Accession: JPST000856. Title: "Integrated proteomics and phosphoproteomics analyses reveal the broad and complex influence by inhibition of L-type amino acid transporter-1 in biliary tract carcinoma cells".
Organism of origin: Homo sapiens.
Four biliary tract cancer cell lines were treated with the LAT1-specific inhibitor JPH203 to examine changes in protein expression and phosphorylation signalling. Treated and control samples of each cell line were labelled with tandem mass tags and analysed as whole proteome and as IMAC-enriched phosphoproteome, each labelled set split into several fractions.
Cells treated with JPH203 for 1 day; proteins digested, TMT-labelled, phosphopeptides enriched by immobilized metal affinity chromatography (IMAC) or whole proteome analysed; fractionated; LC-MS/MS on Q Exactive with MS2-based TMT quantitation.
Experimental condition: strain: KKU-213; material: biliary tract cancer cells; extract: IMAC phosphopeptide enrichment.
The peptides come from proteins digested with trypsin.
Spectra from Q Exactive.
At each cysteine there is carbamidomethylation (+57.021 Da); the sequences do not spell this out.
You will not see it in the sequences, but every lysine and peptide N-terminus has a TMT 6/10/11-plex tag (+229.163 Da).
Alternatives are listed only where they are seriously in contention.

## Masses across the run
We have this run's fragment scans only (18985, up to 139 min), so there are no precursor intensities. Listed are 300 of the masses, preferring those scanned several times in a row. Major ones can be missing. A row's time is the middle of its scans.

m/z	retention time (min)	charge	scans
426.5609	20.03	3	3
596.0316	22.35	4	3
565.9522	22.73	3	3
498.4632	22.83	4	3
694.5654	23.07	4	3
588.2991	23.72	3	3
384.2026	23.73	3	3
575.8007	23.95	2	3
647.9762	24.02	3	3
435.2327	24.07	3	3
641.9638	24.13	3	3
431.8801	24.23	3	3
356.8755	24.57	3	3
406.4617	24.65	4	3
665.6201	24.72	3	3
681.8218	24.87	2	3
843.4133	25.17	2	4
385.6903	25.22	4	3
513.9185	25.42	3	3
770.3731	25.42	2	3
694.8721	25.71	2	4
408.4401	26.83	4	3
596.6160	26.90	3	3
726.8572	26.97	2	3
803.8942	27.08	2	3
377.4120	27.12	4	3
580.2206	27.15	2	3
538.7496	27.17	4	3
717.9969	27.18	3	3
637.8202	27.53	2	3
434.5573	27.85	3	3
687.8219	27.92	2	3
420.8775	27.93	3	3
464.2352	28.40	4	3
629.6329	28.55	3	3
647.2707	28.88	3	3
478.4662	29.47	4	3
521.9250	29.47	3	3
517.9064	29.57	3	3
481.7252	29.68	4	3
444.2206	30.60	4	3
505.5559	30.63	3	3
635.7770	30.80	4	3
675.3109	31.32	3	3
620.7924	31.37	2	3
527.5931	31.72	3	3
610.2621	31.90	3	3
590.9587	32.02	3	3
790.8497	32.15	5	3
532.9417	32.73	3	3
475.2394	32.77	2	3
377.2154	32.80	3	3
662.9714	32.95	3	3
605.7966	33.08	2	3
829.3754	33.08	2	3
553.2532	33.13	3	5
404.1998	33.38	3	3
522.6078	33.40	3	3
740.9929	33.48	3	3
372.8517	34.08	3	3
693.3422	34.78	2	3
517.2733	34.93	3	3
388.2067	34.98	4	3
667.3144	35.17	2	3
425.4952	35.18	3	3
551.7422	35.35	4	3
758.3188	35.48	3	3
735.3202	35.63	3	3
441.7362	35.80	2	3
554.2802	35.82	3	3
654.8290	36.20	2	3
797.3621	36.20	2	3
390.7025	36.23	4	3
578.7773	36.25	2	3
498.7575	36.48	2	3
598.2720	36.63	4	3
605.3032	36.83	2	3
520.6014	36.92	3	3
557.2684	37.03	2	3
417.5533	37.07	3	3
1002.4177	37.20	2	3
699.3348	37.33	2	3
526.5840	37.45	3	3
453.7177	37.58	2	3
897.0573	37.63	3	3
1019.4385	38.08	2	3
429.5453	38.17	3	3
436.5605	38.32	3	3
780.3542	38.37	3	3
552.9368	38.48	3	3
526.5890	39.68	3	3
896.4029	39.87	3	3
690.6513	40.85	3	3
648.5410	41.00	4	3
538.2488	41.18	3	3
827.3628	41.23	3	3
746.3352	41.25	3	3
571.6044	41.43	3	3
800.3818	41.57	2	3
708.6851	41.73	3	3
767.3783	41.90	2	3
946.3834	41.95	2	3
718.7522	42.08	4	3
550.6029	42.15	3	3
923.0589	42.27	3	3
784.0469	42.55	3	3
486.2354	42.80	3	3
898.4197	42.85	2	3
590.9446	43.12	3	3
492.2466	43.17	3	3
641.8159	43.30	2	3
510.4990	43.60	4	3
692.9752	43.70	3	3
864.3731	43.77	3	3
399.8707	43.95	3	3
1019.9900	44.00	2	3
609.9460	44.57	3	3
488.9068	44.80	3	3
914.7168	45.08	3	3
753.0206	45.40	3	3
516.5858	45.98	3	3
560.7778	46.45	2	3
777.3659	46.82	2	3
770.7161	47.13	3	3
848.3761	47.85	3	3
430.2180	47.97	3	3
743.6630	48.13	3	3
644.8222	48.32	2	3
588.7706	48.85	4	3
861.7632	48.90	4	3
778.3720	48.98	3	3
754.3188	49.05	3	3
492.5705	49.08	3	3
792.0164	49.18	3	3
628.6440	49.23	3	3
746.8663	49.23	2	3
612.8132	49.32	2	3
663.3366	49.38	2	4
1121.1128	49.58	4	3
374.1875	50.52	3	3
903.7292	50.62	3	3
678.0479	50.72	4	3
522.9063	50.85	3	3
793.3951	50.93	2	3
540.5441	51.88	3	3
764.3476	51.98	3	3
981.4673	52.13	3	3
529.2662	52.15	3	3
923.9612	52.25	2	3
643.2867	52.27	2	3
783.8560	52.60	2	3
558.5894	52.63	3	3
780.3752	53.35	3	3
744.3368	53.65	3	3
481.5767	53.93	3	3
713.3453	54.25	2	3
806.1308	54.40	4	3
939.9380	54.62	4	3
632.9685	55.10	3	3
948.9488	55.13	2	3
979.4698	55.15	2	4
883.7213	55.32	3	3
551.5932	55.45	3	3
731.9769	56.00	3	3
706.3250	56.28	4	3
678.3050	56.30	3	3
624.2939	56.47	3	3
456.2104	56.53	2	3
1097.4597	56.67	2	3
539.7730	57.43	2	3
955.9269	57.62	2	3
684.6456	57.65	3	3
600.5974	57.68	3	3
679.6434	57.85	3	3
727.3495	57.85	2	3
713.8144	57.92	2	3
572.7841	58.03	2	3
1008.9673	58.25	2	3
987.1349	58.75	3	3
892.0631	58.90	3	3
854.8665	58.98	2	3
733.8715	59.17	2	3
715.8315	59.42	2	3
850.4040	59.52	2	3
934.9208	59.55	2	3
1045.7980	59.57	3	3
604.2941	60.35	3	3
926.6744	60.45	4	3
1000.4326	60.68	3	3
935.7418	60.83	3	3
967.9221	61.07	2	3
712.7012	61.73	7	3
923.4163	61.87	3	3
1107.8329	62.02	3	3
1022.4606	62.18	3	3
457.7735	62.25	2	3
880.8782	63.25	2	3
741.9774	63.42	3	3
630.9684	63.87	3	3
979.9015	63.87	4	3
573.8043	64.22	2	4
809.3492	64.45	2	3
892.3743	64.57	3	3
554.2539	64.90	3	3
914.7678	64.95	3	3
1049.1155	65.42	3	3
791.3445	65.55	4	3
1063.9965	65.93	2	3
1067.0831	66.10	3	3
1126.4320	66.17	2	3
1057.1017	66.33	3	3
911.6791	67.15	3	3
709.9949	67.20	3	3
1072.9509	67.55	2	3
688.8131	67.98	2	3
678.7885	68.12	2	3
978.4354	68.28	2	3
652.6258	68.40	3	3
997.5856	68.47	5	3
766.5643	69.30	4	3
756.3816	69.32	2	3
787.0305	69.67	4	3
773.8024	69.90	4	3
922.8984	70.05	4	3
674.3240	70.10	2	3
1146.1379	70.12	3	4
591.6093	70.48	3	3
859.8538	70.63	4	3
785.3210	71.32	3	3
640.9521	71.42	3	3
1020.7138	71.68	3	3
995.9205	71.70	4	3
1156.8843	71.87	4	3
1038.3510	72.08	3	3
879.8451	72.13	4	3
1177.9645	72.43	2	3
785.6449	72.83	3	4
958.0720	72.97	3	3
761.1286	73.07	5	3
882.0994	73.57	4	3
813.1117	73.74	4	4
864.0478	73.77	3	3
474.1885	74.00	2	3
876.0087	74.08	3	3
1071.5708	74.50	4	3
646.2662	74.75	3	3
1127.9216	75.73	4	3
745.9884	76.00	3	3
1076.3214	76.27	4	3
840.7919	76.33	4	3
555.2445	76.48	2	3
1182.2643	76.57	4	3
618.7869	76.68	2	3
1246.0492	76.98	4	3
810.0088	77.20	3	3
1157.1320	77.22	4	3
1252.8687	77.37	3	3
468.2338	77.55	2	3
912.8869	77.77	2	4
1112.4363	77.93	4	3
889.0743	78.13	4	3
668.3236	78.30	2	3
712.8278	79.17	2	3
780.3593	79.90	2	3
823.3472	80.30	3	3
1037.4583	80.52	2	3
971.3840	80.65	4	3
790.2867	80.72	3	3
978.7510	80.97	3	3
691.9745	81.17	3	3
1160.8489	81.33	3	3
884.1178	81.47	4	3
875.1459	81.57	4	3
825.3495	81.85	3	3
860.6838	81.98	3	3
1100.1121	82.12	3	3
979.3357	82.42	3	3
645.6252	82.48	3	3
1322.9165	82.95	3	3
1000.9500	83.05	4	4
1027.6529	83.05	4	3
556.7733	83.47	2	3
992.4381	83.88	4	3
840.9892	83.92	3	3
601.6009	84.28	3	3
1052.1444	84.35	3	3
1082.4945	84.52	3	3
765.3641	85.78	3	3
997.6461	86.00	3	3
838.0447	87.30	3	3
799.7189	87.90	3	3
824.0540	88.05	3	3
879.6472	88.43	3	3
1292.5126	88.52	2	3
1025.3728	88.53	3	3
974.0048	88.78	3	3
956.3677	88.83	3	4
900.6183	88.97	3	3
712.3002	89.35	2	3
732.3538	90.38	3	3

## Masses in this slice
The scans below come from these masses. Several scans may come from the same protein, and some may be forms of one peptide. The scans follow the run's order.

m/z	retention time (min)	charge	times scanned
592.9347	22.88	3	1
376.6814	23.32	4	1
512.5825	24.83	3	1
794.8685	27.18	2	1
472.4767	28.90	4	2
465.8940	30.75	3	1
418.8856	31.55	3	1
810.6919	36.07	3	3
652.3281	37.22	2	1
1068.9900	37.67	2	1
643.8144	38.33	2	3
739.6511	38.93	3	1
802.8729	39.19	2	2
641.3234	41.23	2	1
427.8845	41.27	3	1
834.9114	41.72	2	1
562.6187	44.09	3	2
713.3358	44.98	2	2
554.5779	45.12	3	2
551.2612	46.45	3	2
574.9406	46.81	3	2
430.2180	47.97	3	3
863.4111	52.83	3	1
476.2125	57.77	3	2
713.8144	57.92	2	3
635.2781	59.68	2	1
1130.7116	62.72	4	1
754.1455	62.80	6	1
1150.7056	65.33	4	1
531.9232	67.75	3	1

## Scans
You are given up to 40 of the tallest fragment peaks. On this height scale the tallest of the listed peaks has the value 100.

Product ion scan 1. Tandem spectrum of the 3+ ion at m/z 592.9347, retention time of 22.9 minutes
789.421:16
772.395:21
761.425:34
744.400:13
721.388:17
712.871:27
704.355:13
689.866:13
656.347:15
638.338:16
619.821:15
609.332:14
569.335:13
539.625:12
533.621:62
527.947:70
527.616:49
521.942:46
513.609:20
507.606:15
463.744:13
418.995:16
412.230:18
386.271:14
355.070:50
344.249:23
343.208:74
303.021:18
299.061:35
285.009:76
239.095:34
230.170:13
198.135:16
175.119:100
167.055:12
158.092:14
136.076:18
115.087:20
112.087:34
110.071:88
Peak identities: y1 +R at 175.119, y3 +PA at 343.208, b1 +R at 386.271, y1-NH3 at 158.092, y4-H3PO4 at 412.230, b4-H3PO4 at 569.335, b6-H3PO4 at 789.421, b7-H3PO4++ at 463.744, imm H at 110.071, imm R-NH3 at 112.087, imm Y at 136.076, cleaved tag at 230.170
Putative IDs:
* RGGS(ph)GYHSRS(ph)PAR, probable
Source protein: Serine/arginine repetitive matrix protein 2 (SRRM2, Q9UQ35)

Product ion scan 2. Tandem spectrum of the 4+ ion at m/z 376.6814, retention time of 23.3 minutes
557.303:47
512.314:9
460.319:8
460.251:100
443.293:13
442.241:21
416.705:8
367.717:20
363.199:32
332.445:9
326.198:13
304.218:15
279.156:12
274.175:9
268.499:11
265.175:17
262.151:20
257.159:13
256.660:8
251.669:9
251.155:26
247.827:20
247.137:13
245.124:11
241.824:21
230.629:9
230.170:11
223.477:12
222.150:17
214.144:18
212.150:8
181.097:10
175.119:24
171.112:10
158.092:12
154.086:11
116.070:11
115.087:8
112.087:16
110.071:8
Peak identities: y1 +R at 175.119, y2 +S at 262.151, y3 +T at 363.199, y4 +P at 460.251, y4++ at 230.629, y5 +P at 557.303, y5++ at 279.156, b2 +GR at 443.293, b2++ at 222.150, y1-NH3 at 158.092, y2-NH3 at 245.124, y4-H2O at 442.241, b3-H3PO4 at 512.314, b3-H3PO4++ at 256.660, imm R-NH3 at 112.087, cleaved tag at 230.170
Putative IDs:
* GRS(ph)RT(ph)PPTSR, confident
Source protein: Serine/arginine repetitive matrix protein 2 (SRRM2, Q9UQ35)

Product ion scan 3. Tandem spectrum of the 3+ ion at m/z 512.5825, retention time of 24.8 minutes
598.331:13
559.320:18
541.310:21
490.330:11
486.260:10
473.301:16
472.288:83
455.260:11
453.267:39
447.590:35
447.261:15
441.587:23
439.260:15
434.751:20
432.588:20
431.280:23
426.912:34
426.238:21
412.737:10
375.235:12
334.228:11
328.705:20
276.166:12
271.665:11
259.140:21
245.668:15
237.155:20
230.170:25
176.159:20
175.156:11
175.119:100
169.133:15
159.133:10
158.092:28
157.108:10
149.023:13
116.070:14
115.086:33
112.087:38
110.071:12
Peak identities: y1 +R at 175.119, y2 +T at 276.166, y3 +V at 375.235, y4 +P at 472.288, b2 +SR at 473.301, b2++ at 237.155, y1-H2O at 157.108, y1-NH3 at 158.092, y2-NH3 at 259.140, y4-NH3 at 455.260, y5-H3PO4 at 541.310, b3-H3PO4++ at 271.665, imm R-NH3 at 112.087, cleaved tag at 230.170
Putative IDs:
* SRS(ph)RTS(ph)PVTR, unlikely
* SRS(ph)RT(ph)SPVTR, unlikely
* SRSRT(ph)S(ph)PVTR, unlikely
* S(ph)RSRTS(ph)PVTR, unlikely
Source protein: Serine/arginine repetitive matrix protein 2 (SRRM2, Q9UQ35)

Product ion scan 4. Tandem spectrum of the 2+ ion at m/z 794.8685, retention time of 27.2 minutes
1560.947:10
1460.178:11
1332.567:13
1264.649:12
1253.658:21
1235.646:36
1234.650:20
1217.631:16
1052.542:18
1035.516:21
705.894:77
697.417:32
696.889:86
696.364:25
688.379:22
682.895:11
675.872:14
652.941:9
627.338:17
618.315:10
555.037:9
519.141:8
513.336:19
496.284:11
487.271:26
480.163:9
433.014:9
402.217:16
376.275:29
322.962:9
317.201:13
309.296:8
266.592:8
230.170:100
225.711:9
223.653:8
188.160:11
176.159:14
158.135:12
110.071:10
Peak identities: y1 +K at 376.275, y2 +H at 513.336, y4 +PS at 697.417, b2 +GD at 402.217, b4-H3PO4 at 627.338, imm H at 110.071, cleaved tag at 230.170
Putative IDs:
* GDS(ph)RS(ph)PSHK, probable
Source protein: Serine/arginine repetitive matrix protein 2 (SRRM2, Q9UQ35)

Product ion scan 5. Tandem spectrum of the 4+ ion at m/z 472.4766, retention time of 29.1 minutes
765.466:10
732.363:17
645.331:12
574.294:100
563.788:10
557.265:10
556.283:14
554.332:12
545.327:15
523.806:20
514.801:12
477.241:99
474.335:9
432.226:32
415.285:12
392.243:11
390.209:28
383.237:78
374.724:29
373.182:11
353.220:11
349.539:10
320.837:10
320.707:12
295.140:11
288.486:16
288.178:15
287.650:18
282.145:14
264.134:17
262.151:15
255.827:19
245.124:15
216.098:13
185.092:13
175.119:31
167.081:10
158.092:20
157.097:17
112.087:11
Peak identities: y1 +R at 175.119, y2 +S at 262.151, y3 +Q at 390.209, y4 +S at 477.241, y5 +P at 574.294, y5++ at 287.650, y6 +A at 645.331, y7 +S at 732.363, y1-NH3 at 158.092, y2-NH3 at 245.124, y3-NH3 at 373.182, y5-H2O at 556.283, y5-NH3 at 557.265, b5-H3PO4++ at 432.226, int PS-CO at 157.097, int PS-H2O at 167.081, int PS at 185.092, int SQ at 216.098, int PPS-H2O at 264.134, int PPS at 282.145, imm R-NH3 at 112.087
Putative IDs:
* ARS(ph)RT(ph)PPSAPSQSR, likely
* ARSRT(ph)PPS(ph)APSQSR, unlikely
* ARS(ph)RTPPS(ph)APSQSR, unlikely
Source protein: Serine/arginine repetitive matrix protein 2 (SRRM2, Q9UQ35)

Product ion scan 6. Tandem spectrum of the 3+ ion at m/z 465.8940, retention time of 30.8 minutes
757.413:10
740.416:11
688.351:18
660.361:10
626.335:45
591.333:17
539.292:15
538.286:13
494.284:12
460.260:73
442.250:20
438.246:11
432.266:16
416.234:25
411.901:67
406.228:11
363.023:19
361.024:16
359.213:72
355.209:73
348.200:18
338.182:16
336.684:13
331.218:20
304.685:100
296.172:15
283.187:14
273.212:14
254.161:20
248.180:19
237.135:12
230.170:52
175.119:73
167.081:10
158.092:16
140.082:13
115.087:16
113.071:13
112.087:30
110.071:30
Peak identities: y1 +R at 175.119, y5++ at 336.684, b1 +E at 359.213, b2 +T at 460.260, y1-NH3 at 158.092, y3-CH4SO at 355.209, y5-CH4SO++ at 304.685, b2-H2O at 442.250, b3-H2O at 539.292, b4-H3PO4 at 626.335, a1 at 331.218, a2 at 432.266, imm R-NH3 at 112.087, cleaved tag at 230.170
Putative IDs:
* ETPS(ph)PRPM(ox)R, probable
Source protein: Serine/arginine repetitive matrix protein 2 (SRRM2, Q9UQ35)

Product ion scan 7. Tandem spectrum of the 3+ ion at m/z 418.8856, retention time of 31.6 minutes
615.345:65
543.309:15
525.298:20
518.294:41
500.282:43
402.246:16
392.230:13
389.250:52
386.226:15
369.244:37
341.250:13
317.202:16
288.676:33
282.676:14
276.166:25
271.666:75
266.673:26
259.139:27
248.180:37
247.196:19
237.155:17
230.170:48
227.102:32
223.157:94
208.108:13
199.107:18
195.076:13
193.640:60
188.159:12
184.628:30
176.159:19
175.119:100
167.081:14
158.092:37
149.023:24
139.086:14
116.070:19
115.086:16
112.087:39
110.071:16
Peak identities: y1 +R at 175.119, y2 +T at 276.166, y3 +L at 389.250, y4 +E at 518.294, y5 +P at 615.345, b1++ +R at 193.640, b2++ +S at 237.155, y1-NH3 at 158.092, y2-NH3 at 259.139, y4-H2O at 500.282, b3-H3PO4++ at 271.666, precursor-H3PO4+++ at 386.226, int PE-CO at 199.107, int PE at 227.102, imm R-NH3 at 112.087, cleaved tag at 230.170
Putative IDs:
* RSS(ph)PELTR, probable
Source protein: Serine/arginine repetitive matrix protein 2 (SRRM2, Q9UQ35)

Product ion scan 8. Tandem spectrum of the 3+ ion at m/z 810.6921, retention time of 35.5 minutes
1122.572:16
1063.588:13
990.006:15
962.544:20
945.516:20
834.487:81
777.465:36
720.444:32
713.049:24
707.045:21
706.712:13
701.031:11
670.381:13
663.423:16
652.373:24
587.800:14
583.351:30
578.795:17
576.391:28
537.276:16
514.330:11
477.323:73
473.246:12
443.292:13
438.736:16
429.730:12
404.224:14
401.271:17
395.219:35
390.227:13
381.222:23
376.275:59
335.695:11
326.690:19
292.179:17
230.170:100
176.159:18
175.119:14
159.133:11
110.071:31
Peak identities: y1 +K at 376.275, y2 +T at 477.323, y3 +V at 576.391, y4 +S at 663.423, y5 +G at 720.444, y6 +G at 777.465, y7 +G at 834.487, y8 +Q at 962.544, y9 +T at 1063.588, b2 +GR at 443.292, b3 +A at 514.330, y8-NH3 at 945.516, b4-H3PO4 at 583.351, b4-H3PO4++ at 292.179, b5-H3PO4 at 670.381, b5-H3PO4++ at 335.695, b6-H3PO4++ at 404.224, imm H at 110.071, cleaved tag at 230.170
Putative IDs:
* GRAS(ph)SHS(ph)S(ph)QTQGGGSVTK, likely
* GRAS(ph)SHS(ph)SQT(ph)QGGGSVTK, unlikely
* GRAS(ph)SHSS(ph)QT(ph)QGGGSVTK, unlikely
Source protein: Prelamin-A/C (LMNA, P02545)

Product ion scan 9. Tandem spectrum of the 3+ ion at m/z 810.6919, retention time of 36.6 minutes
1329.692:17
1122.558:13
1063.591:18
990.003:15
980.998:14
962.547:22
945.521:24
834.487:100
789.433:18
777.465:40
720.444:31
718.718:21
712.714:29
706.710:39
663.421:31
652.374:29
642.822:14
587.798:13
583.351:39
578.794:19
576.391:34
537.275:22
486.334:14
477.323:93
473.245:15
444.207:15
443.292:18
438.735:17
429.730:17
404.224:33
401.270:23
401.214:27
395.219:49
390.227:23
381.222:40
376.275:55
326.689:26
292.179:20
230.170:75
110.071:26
Peak identities: y1 +K at 376.275, y2 +T at 477.323, y3 +V at 576.391, y4 +S at 663.421, y5 +G at 720.444, y6 +G at 777.465, y7 +G at 834.487, y8 +Q at 962.547, y9 +T at 1063.591, b2 +GR at 443.292, y8-NH3 at 945.521, b4-H3PO4 at 583.351, b4-H3PO4++ at 292.179, b6-H3PO4++ at 444.207, a3 at 486.334, imm H at 110.071, cleaved tag at 230.170
Putative IDs:
* GRAS(ph)S(ph)HS(ph)SQTQGGGSVTK, possible
* GRAS(ph)S(ph)HSS(ph)QTQGGGSVTK, unlikely
* GRAS(ph)SHS(ph)S(ph)QTQGGGSVTK, unlikely
Source protein: Prelamin-A/C (LMNA, P02545)

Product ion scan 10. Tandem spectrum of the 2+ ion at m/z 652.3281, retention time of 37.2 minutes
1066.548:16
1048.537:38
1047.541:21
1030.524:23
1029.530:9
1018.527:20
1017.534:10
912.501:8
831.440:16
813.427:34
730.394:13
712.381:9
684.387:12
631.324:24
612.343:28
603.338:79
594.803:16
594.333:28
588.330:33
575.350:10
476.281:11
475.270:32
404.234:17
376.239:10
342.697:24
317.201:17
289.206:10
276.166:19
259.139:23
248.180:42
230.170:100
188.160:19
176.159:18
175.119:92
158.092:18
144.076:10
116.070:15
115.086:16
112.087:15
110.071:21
Peak identities: y1 +R at 175.119, y2 +T at 276.166, y4 +TV at 476.281, y5 +V at 575.350, b1 +S at 317.201, b2 +S at 404.234, b3 +A at 475.270, y1-NH3 at 158.092, y2-NH3 at 259.139, b5-H3PO4 at 631.324, b6-H3PO4 at 730.394, b7-H3PO4 at 831.440, a1 at 289.206, a2 at 376.239, precursor-H3PO4++ at 603.338, imm R-NH3 at 112.087, cleaved tag at 230.170
Putative IDs:
* SSASS(ph)VTVTR, likely
* SSAS(ph)SVTVTR, unlikely
Source protein: Prelamin-A/C (LMNA, P02545)

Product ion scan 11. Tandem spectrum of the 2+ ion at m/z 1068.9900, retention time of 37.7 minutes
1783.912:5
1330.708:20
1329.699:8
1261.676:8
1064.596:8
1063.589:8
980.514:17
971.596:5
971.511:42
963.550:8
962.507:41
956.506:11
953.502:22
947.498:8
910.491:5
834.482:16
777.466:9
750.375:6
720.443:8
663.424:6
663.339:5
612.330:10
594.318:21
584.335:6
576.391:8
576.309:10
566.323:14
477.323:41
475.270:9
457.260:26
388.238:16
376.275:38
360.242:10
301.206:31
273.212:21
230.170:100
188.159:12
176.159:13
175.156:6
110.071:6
Peak identities: y1 +K at 376.275, y2 +T at 477.323, y3 +V at 576.391, y4 +S at 663.424, y5 +G at 720.443, y6 +G at 777.466, y7 +G at 834.482, y9 +TQ at 1063.589, b1 +A at 301.206, b2 +S at 388.238, b3 +S at 475.270, b4 +H at 612.330, b3-H2O at 457.260, b4-H2O at 594.318, a1 at 273.212, a2 at 360.242, a4 at 584.335, imm H at 110.071, cleaved tag at 230.170, y9 M+1 at 1064.596
Putative IDs:
* ASSHS(ph)S(ph)QTQGGGSVTK, probable
Source protein: Prelamin-A/C (LMNA, P02545)

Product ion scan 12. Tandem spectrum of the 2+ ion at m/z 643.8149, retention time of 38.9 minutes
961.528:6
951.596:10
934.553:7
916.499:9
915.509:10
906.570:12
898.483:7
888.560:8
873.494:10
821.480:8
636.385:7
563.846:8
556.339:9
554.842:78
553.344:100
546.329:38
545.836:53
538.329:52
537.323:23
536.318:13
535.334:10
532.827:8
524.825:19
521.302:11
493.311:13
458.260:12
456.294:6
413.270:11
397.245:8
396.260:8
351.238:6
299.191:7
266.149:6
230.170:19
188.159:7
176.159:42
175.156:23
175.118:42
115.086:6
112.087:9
Peak identities: y1 +R at 175.118, y4 +PAI at 456.294, y5 +P at 553.344, y5-NH3 at 536.318, y6-H3PO4 at 636.385, int PPA at 266.149, imm R-NH3 at 112.087, cleaved tag at 230.170
Putative IDs:
* S(ph)RT(ph)PPAIR, confident
Source protein: Serine/arginine repetitive matrix protein 2 (SRRM2, Q9UQ35)

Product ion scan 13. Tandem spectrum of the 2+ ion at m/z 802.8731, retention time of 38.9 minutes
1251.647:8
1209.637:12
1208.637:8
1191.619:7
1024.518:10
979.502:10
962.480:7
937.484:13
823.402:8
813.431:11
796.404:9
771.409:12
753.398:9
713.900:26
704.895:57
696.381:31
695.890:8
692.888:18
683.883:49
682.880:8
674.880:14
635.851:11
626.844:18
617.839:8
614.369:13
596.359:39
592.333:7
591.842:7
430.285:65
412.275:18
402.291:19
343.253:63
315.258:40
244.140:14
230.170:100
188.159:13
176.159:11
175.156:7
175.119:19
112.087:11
Peak identities: y1 +R at 175.119, b1 +L at 343.253, b2 +S at 430.285, y2-H3PO4 at 244.140, y7-H3PO4 at 813.431, b2-H2O at 412.275, b4-H3PO4 at 596.359, a1 at 315.258, a2 at 402.291, imm R-NH3 at 112.087, cleaved tag at 230.170
Putative IDs:
* LSPS(ph)PTSQRS(ph)R, possible
* LSPSPT(ph)SQRS(ph)R, unlikely
* LSPSPTS(ph)QRS(ph)R, unlikely
* LSPS(ph)PTS(ph)QRSR, unlikely
Source protein: Prelamin-A/C (LMNA, P02545)

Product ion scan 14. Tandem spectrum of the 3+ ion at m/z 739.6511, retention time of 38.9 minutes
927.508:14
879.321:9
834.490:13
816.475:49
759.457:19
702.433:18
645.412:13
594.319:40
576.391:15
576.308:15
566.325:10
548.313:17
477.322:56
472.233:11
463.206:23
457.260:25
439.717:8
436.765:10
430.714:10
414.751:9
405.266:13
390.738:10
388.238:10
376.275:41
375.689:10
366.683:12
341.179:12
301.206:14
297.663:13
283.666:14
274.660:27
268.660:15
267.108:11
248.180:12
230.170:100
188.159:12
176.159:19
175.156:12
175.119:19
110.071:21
Relative to scan 11, this peptide measures about 79.97 Da heavier. Shared peaks include scan 11's b1, b2, y1, y2 and y3.
Peak identities: y1 +K at 376.275, y2 +T at 477.322, y3 +V at 576.391, b1 +A at 301.206, b2 +S at 388.238, y4-H3PO4 at 645.412, y5-H3PO4 at 702.433, y6-H3PO4 at 759.457, y7-H3PO4 at 816.475, b3-H3PO4 at 457.260, b4-H3PO4 at 594.319, b4-H3PO4++ at 297.663, b5-H3PO4++ at 341.179, imm H at 110.071, cleaved tag at 230.170
Putative IDs:
* ASS(ph)HSS(ph)QTQGGGS(ph)VTK, possible
* ASS(ph)HSSQT(ph)QGGGS(ph)VTK, unlikely
* ASS(ph)HS(ph)SQTQGGGS(ph)VTK, unlikely
Source protein: Prelamin-A/C (LMNA, P02545)

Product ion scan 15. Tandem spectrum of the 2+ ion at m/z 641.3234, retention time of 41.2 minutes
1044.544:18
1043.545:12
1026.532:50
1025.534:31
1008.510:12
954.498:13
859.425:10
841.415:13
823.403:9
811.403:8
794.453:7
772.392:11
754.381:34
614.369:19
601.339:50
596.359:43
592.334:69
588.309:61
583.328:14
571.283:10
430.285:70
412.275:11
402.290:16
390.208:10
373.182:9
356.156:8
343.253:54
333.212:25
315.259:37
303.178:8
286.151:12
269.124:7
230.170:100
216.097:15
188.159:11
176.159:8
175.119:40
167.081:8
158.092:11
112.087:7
Peak identities: y1 +R at 175.119, y2 +Q at 303.178, y3 +S at 390.208, y5 +PT at 588.309, b1 +L at 343.253, b2 +S at 430.285, y1-NH3 at 158.092, y2-NH3 at 286.151, y3-NH3 at 373.182, y5-NH3 at 571.283, y7-H3PO4 at 754.381, y8-H3PO4 at 841.415, b2-H2O at 412.275, b4-H3PO4 at 596.359, b6-H3PO4 at 794.453, a1 at 315.259, a2 at 402.290, precursor-H3PO4++ at 592.334, int SQ at 216.097, imm R-NH3 at 112.087, cleaved tag at 230.170
Putative IDs:
* LSPS(ph)PTSQR, probable
Source protein: Prelamin-A/C (LMNA, P02545)

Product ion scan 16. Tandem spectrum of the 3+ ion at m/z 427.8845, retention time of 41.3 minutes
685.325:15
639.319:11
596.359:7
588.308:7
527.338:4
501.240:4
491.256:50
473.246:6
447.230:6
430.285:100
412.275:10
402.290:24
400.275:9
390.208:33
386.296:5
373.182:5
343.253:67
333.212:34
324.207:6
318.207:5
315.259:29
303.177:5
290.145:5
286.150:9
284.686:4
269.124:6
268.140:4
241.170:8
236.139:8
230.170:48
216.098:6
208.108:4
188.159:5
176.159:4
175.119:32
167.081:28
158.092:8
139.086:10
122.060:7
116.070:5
Same neutral mass as scan 15, at another charge and at about the same time. Shared peaks include scan 15's b1, b2, y1, y2, y3 and y5.
Peak identities: y1 +R at 175.119, y2 +Q at 303.177, y3 +S at 390.208, y4 +T at 491.256, y5 +P at 588.308, b1 +L at 343.253, b2 +S at 430.285, b3 +P at 527.338, y1-NH3 at 158.092, y2-NH3 at 286.150, y3-NH3 at 373.182, y4-H2O at 473.246, b2-H2O at 412.275, b4-H3PO4 at 596.359, a1 at 315.259, a2 at 402.290, int SQ at 216.098, cleaved tag at 230.170
Putative IDs:
* LSPS(ph)PTSQR, confident
Source protein: Prelamin-A/C (LMNA, P02545)

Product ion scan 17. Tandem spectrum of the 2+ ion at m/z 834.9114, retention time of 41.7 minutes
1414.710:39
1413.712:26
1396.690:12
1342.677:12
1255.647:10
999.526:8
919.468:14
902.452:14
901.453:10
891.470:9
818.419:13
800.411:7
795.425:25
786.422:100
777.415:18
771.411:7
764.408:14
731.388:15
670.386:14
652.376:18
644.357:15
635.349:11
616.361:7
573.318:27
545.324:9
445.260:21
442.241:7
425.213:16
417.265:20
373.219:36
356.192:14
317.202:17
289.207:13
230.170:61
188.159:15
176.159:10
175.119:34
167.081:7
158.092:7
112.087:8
Peak identities: y1 +R at 175.119, y3 +PT at 373.219, b1 +S at 317.202, b3 +GA at 445.260, b4 +Q at 573.318, b5 +A at 644.357, b6 +S at 731.388, b7 +S at 818.419, b8 +T at 919.468, y1-NH3 at 158.092, y3-NH3 at 356.192, y4-H3PO4 at 442.241, y6-H3PO4 at 652.376, b7-H2O at 800.411, b8-H2O at 901.453, a1 at 289.207, a3 at 417.265, a4 at 545.324, a5 at 616.361, a8 at 891.470, imm R-NH3 at 112.087, cleaved tag at 230.170
Putative IDs:
* SGAQASSTPLS(ph)PTR, confident
Source protein: Prelamin-A/C (LMNA, P02545)

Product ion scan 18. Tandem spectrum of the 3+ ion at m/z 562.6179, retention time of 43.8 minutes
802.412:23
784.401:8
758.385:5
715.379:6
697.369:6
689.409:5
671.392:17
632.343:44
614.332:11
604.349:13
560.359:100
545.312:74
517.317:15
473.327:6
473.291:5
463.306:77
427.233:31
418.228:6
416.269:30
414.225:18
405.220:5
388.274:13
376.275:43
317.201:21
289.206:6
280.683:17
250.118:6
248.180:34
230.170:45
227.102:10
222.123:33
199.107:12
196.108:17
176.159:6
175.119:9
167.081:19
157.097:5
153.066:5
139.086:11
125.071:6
Peak identities: y1 +K at 376.275, y2 +S at 463.306, y3 +P at 560.359, y3++ at 280.683, b1 +S at 317.201, b2 +V at 416.269, b3 +E at 545.312, b4 +S at 632.343, y4-H2O at 671.392, b4-H2O at 614.332, b5-H2O at 715.379, b6-H3PO4 at 802.412, a1 at 289.206, a2 at 388.274, a3 at 517.317, a4 at 604.349, int PE-CO at 199.107, int PE at 227.102, cleaved tag at 230.170
Putative IDs:
* SVESTS(ph)PEPSK, probable
* SVEST(ph)SPEPSK, unlikely
Source protein: Protein SON (SON, P18583)

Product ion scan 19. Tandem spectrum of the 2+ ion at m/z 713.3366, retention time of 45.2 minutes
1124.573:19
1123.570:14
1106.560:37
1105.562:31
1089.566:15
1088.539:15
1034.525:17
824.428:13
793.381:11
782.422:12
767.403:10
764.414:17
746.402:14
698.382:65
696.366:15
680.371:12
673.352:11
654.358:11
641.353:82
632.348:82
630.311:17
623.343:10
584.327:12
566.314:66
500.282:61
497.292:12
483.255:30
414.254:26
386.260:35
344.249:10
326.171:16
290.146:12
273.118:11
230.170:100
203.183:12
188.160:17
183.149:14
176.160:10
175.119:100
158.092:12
Peak identities: y1 +R at 175.119, y2 +D at 290.146, y4 +PL at 500.282, y6 +PT at 698.382, b2 +PS at 414.254, y1-NH3 at 158.092, y2-NH3 at 273.118, y4-NH3 at 483.255, y6-H2O at 680.371, y7-H3PO4 at 767.403, b3-CH4SO at 497.292, b4-H3PO4 at 630.311, a2 at 386.260, int PLD at 326.171, cleaved tag at 230.170
Putative IDs:
* PSM(ox)S(ph)PTPLDR, probable
Source protein: Serine/arginine repetitive matrix protein 2 (SRRM2, Q9UQ35)

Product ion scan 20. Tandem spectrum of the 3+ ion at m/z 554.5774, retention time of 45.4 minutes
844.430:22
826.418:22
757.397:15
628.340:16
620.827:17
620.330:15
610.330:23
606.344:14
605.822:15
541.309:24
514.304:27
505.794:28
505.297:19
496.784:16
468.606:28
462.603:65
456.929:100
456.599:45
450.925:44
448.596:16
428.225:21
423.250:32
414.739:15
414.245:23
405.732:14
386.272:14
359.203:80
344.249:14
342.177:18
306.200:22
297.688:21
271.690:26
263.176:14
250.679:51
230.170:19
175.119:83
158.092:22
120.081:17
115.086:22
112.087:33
Peak identities: y1 +R at 175.119, y3 +PS at 359.203, b1 +R at 386.272, b2++ +R at 271.690, y1-NH3 at 158.092, y3-NH3 at 342.177, y4-H3PO4 at 428.225, y5-H3PO4 at 541.309, b2-NH3++ at 263.176, b3-H3PO4++ at 306.200, imm R-NH3 at 112.087, imm F at 120.081, cleaved tag at 230.170
Putative IDs:
* RRS(ph)FS(ph)IS(ph)PSR, confident
Source protein: Protein SON (SON, P18583)

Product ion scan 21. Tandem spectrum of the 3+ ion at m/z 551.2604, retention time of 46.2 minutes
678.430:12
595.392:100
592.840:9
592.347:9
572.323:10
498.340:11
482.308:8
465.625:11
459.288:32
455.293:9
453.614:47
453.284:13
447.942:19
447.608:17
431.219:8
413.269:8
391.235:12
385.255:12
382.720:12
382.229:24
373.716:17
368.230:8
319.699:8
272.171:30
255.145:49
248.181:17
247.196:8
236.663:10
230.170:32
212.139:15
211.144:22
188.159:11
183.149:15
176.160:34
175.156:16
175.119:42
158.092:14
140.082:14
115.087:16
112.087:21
Peak identities: y1 +R at 175.119, y2 +P at 272.171, y3 +L at 385.255, y4 +L at 498.340, y5 +P at 595.392, y1-NH3 at 158.092, y2-NH3 at 255.145, y3-NH3 at 368.230, y6-H3PO4 at 678.430, b2-H3PO4 at 455.293, imm R-NH3 at 112.087, cleaved tag at 230.170
Putative IDs:
* S(ph)RS(ph)RT(ph)PLLPR, likely
Source protein: Serine/arginine repetitive matrix protein 2 (SRRM2, Q9UQ35), if the peptide is right

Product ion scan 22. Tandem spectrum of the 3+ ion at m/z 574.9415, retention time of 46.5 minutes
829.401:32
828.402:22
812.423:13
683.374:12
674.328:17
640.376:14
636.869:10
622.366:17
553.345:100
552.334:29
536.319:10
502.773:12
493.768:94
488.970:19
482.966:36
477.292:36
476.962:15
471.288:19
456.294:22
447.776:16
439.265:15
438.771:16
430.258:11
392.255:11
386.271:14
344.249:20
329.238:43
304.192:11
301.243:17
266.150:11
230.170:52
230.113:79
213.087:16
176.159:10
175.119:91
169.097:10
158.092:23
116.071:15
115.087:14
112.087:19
Peak identities: y1 +R at 175.119, y4 +PAI at 456.294, y5 +P at 553.345, b1 +R at 386.271, y1-NH3 at 158.092, y4-NH3 at 439.265, y5-NH3 at 536.319, y6-H3PO4 at 622.366, int PPA at 266.150, imm R-NH3 at 112.087, cleaved tag at 230.170
Putative IDs:
* RS(ph)LT(ph)RS(ph)PPAIR, probable
Source protein: Serine/arginine repetitive matrix protein 2 (SRRM2, Q9UQ35)

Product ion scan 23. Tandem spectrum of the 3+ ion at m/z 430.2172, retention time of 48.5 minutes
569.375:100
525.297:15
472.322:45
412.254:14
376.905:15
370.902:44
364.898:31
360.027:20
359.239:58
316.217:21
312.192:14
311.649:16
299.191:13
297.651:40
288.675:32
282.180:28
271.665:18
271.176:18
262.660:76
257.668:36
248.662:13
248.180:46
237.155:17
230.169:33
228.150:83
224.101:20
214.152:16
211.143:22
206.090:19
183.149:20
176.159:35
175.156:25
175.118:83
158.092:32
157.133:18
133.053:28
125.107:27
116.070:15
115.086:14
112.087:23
Peak identities: y1 +R at 175.118, y3 +AI at 359.239, y4 +L at 472.322, y5 +P at 569.375, y1-NH3 at 158.092, y2-NH3 at 271.176, b2-H3PO4++ at 228.150, b3-H3PO4++ at 311.649, int PLA at 282.180, imm R-NH3 at 112.087, cleaved tag at 230.169
Putative IDs:
* S(ph)RS(ph)PLAIR, confident
Source protein: Serine/arginine repetitive matrix protein 2 (SRRM2, Q9UQ35)

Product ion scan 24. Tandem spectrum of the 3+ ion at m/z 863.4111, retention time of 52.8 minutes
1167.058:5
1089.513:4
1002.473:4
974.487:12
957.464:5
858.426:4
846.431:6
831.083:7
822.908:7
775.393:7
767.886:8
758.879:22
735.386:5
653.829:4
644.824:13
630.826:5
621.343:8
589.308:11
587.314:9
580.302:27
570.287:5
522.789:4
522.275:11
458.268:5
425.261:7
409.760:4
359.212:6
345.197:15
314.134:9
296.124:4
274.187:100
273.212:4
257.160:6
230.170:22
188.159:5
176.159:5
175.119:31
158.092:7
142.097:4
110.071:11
Peak identities: y1 +R at 175.119, y2 +V at 274.187, y5 +PTD at 587.314, y7 +ST at 775.393, y8 +A at 846.431, y9 +Q at 974.487, y10 +D at 1089.513, b1 +D at 345.197, y1-NH3 at 158.092, y2-NH3 at 257.160, y5-NH3 at 570.287, y9-NH3 at 957.464, b5-H3PO4++ at 458.268, b6-H3PO4++ at 522.789, b7-H3PO4++ at 580.302, b8-H3PO4++ at 644.824, b10-H3PO4++ at 758.879, b11-H3PO4++ at 822.908, b12-H3PO4++ at 858.426, int PTD-H2O at 296.124, int PTD at 314.134, cleaved tag at 230.170
Putative IDs:
* DGSKS(ph)EDELDQASTPTDVR, possible
* DGS(ph)KSEDELDQASTPTDVR, unlikely
Source protein: G1/S-specific cyclin-D2 (CCND2, P30279)

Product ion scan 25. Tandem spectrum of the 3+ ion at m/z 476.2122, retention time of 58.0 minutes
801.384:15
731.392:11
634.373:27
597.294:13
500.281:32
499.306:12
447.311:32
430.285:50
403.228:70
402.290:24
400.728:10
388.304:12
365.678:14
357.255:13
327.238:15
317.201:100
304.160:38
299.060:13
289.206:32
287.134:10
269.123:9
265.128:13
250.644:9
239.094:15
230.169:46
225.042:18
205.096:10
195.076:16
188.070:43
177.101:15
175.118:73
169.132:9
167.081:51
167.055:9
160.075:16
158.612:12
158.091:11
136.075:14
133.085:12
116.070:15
Peak identities: y1 +R at 175.118, y2 +E at 304.160, y3 +V at 403.228, y4 +P at 500.281, y4++ at 250.644, b1 +S at 317.201, b2 +L at 430.285, y1-NH3 at 158.091, y2-NH3 at 287.134, b3-H3PO4 at 499.306, a1 at 289.206, a2 at 402.290, imm Y at 136.075, cleaved tag at 230.169
Putative IDs:
* SLS(ph)YS(ph)PVER, possible
* SLSY(ph)S(ph)PVER, unlikely
* SLS(ph)Y(ph)SPVER, unlikely
Source protein: Serine/arginine repetitive matrix protein 2 (SRRM2, Q9UQ35)

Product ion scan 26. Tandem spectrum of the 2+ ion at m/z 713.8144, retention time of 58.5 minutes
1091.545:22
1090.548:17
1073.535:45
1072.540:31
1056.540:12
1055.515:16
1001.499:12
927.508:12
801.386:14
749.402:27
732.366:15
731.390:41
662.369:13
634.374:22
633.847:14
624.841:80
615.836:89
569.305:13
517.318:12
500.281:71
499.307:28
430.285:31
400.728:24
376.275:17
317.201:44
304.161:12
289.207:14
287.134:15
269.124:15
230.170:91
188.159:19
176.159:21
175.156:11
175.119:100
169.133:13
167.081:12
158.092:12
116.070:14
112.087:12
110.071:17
Peak identities: y1 +R at 175.119, y2 +E at 304.161, y4 +PV at 500.281, b1 +S at 317.201, b2 +L at 430.285, y1-NH3 at 158.092, y2-NH3 at 287.134, y5-H3PO4 at 569.305, y6-H3PO4 at 732.366, b3-H3PO4 at 499.307, b4-H3PO4 at 662.369, a1 at 289.207, imm R-NH3 at 112.087, cleaved tag at 230.170
Putative IDs:
* SLS(ph)YS(ph)PVER, confident
Source protein: Serine/arginine repetitive matrix protein 2 (SRRM2, Q9UQ35)

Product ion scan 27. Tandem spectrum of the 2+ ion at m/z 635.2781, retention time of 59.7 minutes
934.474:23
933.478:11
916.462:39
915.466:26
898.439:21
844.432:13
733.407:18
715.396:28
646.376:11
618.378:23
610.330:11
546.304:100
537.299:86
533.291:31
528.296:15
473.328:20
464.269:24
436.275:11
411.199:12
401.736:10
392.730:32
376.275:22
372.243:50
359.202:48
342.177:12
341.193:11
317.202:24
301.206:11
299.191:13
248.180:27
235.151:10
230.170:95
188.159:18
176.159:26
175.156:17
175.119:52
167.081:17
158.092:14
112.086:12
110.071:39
Peak identities: y1 +R at 175.119, y3 +PS at 359.202, b1 +S at 317.202, b2 +F at 464.269, y1-NH3 at 158.092, y3-H2O at 341.193, y3-NH3 at 342.177, b3-H3PO4 at 533.291, b4-H3PO4 at 646.376, a2 at 436.275, imm R-NH3 at 112.086, cleaved tag at 230.170
Putative IDs:
* SFS(ph)IS(ph)PSR, probable
Source protein: Protein SON (SON, P18583)

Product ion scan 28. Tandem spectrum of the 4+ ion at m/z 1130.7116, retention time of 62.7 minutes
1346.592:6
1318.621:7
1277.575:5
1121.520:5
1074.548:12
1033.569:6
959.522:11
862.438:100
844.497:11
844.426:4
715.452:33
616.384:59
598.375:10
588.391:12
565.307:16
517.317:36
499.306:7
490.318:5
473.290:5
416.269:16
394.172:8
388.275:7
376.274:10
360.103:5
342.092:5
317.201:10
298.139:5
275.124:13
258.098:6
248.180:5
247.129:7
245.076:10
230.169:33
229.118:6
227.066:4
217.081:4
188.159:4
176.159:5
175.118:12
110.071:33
Peak identities: y1 +R at 175.118, y4 +YNL at 565.307, y7 +PAE at 862.438, y10 +SGD at 1121.520, b1 +S at 317.201, b2 +V at 416.269, b3 +T at 517.317, b4 +V at 616.384, b5 +V at 715.452, b6 +E at 844.497, b7 +D at 959.522, b8 +D at 1074.548, b10 +ED at 1318.621, y7-H2O at 844.426, y12-H3PO4 at 1277.575, b3-H2O at 499.306, b4-H2O at 598.375, a2 at 388.275, a4 at 588.391, int ED-CO at 217.081, int ED-H2O at 227.066, int VE at 229.118, int ED at 245.076, int HH-CO at 247.129, int HH at 275.124, int PAE at 298.139, int EDD-H2O at 342.092, int EDD at 360.103, imm H at 110.071, cleaved tag at 230.169
Putative IDs:
* SVTVVEDDEDEDGDDLLHHHHGS(ph)HCSS(ph)SGDPAEYNLR, possible
* SVTVVEDDEDEDGDDLLHHHHGS(ph)HCS(ph)SSGDPAEYNLR, unlikely
* SVTVVEDDEDEDGDDLLHHHHGSHCS(ph)S(ph)SGDPAEYNLR, unlikely
Source protein: Prelamin-A/C (LMNA, P02545)

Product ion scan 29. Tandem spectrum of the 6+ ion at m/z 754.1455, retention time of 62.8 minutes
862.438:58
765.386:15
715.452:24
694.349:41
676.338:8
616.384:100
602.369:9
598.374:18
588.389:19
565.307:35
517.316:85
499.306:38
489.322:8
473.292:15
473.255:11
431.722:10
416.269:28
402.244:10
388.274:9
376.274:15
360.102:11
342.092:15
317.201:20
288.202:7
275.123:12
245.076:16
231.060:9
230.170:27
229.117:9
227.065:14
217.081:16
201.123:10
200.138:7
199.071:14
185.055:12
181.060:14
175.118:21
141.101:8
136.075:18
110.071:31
Peak identities: y1 +R at 175.118, y2 +L at 288.202, y3 +N at 402.244, y4 +Y at 565.307, y5 +E at 694.349, y6 +A at 765.386, y7 +P at 862.438, y7++ at 431.722, b1 +S at 317.201, b2 +V at 416.269, b3 +T at 517.316, b4 +V at 616.384, b5 +V at 715.452, y5-H2O at 676.338, b3-H2O at 499.306, b4-H2O at 598.374, a2 at 388.274, a3 at 489.322, a4 at 588.389, int VT at 201.123, int ED-CO at 217.081, int ED-H2O at 227.065, int VE at 229.117, int DD at 231.060, int ED at 245.076, int HH at 275.123, int EDD-H2O at 342.092, int EDD at 360.102, imm H at 110.071, imm Y at 136.075, cleaved tag at 230.170
Putative IDs:
* SVTVVEDDEDEDGDDLLHHHHGSHCS(ph)SS(ph)GDPAEYNLR, unlikely
* SVTVVEDDEDEDGDDLLHHHHGSHCSS(ph)S(ph)GDPAEYNLR, unlikely
* SVTVVEDDEDEDGDDLLHHHHGSHCS(ph)S(ph)SGDPAEYNLR, unlikely
* SVTVVEDDEDEDGDDLLHHHHGS(ph)HCSSS(ph)GDPAEYNLR, unlikely
Source protein: Prelamin-A/C (LMNA, P02545), if the peptide is right

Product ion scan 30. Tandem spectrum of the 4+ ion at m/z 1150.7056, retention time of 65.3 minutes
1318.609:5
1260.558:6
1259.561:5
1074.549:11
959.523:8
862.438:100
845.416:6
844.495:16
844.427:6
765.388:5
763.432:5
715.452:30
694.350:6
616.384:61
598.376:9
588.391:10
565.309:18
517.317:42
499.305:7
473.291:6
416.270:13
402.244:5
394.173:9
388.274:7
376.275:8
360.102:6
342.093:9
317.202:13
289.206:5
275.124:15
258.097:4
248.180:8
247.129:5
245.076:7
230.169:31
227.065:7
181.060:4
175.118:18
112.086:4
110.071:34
Peak identities: y1 +R at 175.118, y3 +NL at 402.244, y4 +Y at 565.309, y5 +E at 694.350, y6 +A at 765.388, y7 +P at 862.438, b1 +S at 317.202, b2 +V at 416.270, b3 +T at 517.317, b4 +V at 616.384, b5 +V at 715.452, b6 +E at 844.495, b7 +D at 959.523, b8 +D at 1074.549, b10 +ED at 1318.609, y7-H2O at 844.427, y7-NH3 at 845.416, b3-H2O at 499.305, b4-H2O at 598.376, a1 at 289.206, a2 at 388.274, a4 at 588.391, int ED-H2O at 227.065, int ED at 245.076, int HH-CO at 247.129, int HH at 275.124, int EDD-H2O at 342.093, int EDD at 360.102, imm H at 110.071, imm R-NH3 at 112.086, cleaved tag at 230.169
Putative IDs:
* SVTVVEDDEDEDGDDLLHHHHGSHCS(ph)S(ph)S(ph)GDPAEYNLR, unlikely
* SVTVVEDDEDEDGDDLLHHHHGS(ph)HCS(ph)SS(ph)GDPAEYNLR, unlikely
* SVTVVEDDEDEDGDDLLHHHHGS(ph)HCS(ph)S(ph)SGDPAEYNLR, unlikely
* SVTVVEDDEDEDGDDLLHHHHGS(ph)HCSS(ph)S(ph)GDPAEYNLR, unlikely
Source protein: Prelamin-A/C (LMNA, P02545)

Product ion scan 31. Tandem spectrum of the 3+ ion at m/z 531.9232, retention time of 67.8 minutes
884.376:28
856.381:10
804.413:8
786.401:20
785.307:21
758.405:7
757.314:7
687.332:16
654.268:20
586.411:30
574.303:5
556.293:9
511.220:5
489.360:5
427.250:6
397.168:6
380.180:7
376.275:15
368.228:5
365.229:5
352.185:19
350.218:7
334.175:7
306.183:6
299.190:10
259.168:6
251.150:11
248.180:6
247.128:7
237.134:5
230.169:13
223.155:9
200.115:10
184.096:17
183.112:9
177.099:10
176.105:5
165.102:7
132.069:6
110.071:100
Peak identities: nothing assigned
Putative IDs: no reliable match

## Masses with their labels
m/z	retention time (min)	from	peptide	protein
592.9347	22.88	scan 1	RGGS(ph)GYHSRS(ph)PAR	SRRM2
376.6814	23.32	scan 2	GRS(ph)RT(ph)PPTSR	SRRM2
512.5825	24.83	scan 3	SRS(ph)RTS(ph)PVTR (site uncertain)	SRRM2
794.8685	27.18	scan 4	GDS(ph)RS(ph)PSHK	SRRM2
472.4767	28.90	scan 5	ARS(ph)RT(ph)PPSAPSQSR (site uncertain)	SRRM2
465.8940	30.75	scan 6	ETPS(ph)PRPM(ox)R	SRRM2
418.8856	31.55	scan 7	RSS(ph)PELTR	SRRM2
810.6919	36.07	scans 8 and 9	GRAS(ph)SHS(ph)S(ph)QTQGGGSVTK (site uncertain)	LMNA
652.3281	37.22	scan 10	SSASS(ph)VTVTR (site uncertain)	LMNA
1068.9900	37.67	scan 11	ASSHS(ph)S(ph)QTQGGGSVTK	LMNA
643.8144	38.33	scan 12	S(ph)RT(ph)PPAIR	SRRM2
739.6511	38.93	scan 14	ASS(ph)HSS(ph)QTQGGGS(ph)VTK (site uncertain)	LMNA
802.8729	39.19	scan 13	LSPS(ph)PTSQRS(ph)R (site uncertain)	LMNA
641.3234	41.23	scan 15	LSPS(ph)PTSQR	LMNA
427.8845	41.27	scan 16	LSPS(ph)PTSQR	LMNA
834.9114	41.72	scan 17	SGAQASSTPLS(ph)PTR	LMNA
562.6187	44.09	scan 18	SVESTS(ph)PEPSK (site uncertain)	SON
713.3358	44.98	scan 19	PSM(ox)S(ph)PTPLDR	SRRM2
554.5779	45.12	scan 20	RRS(ph)FS(ph)IS(ph)PSR	SON
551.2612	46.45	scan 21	S(ph)RS(ph)RT(ph)PLLPR (uncertain)	SRRM2, if the peptide is right
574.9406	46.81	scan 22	RS(ph)LT(ph)RS(ph)PPAIR	SRRM2
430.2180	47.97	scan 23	S(ph)RS(ph)PLAIR	SRRM2
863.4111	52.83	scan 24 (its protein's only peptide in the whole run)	DGSKS(ph)EDELDQASTPTDVR (site uncertain)	CCND2 (rests on one peptide)
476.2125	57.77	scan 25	SLS(ph)YS(ph)PVER (site uncertain)	SRRM2
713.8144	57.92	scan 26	SLS(ph)YS(ph)PVER	SRRM2
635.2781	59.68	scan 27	SFS(ph)IS(ph)PSR	SON
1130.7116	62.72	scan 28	SVTVVEDDEDEDGDDLLHHHHGS(ph)HCSS(ph)SGDPAEYNLR (site uncertain)	LMNA
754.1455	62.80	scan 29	SVTVVEDDEDEDGDDLLHHHHGSHCS(ph)SS(ph)GDPAEYNLR (only a guess)	LMNA, if the peptide is right
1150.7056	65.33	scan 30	SVTVVEDDEDEDGDDLLHHHHGSHCS(ph)S(ph)S(ph)GDPAEYNLR (site uncertain)	LMNA
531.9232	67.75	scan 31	no label	-

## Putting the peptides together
- Scans 1, 2, 3, 4, 5, 6, 7, 12, 19, 22, 23, 25 and 26: 12 peptides of Serine/arginine repetitive matrix protein 2 (SRRM2, Q9UQ35). These scans cover residues 1692-1699, 1815-1827, 1840-1849, 1982-1991, 2020-2027, 2044-2051, 2066-2076, 2120-2129, 2405-2418, 2690-2698, 2725-2733 and 2737-2745 of its 2752 residues. Scan 21 may belong here too.
- Scans 8, 9, 10, 11, 13, 14, 15, 16, 17, 28 and 30: 7 peptides of Prelamin-A/C (LMNA, P02545). These scans cover residues 12-25, 389-417, 546-582 and 615-624 of its 664 residues. Scan 29 may belong here too.
- Scans 18, 20 and 27: 3 peptides of Protein SON (SON, P18583). These scans cover residues 278-288 and 1946-1955 of its 2426 residues.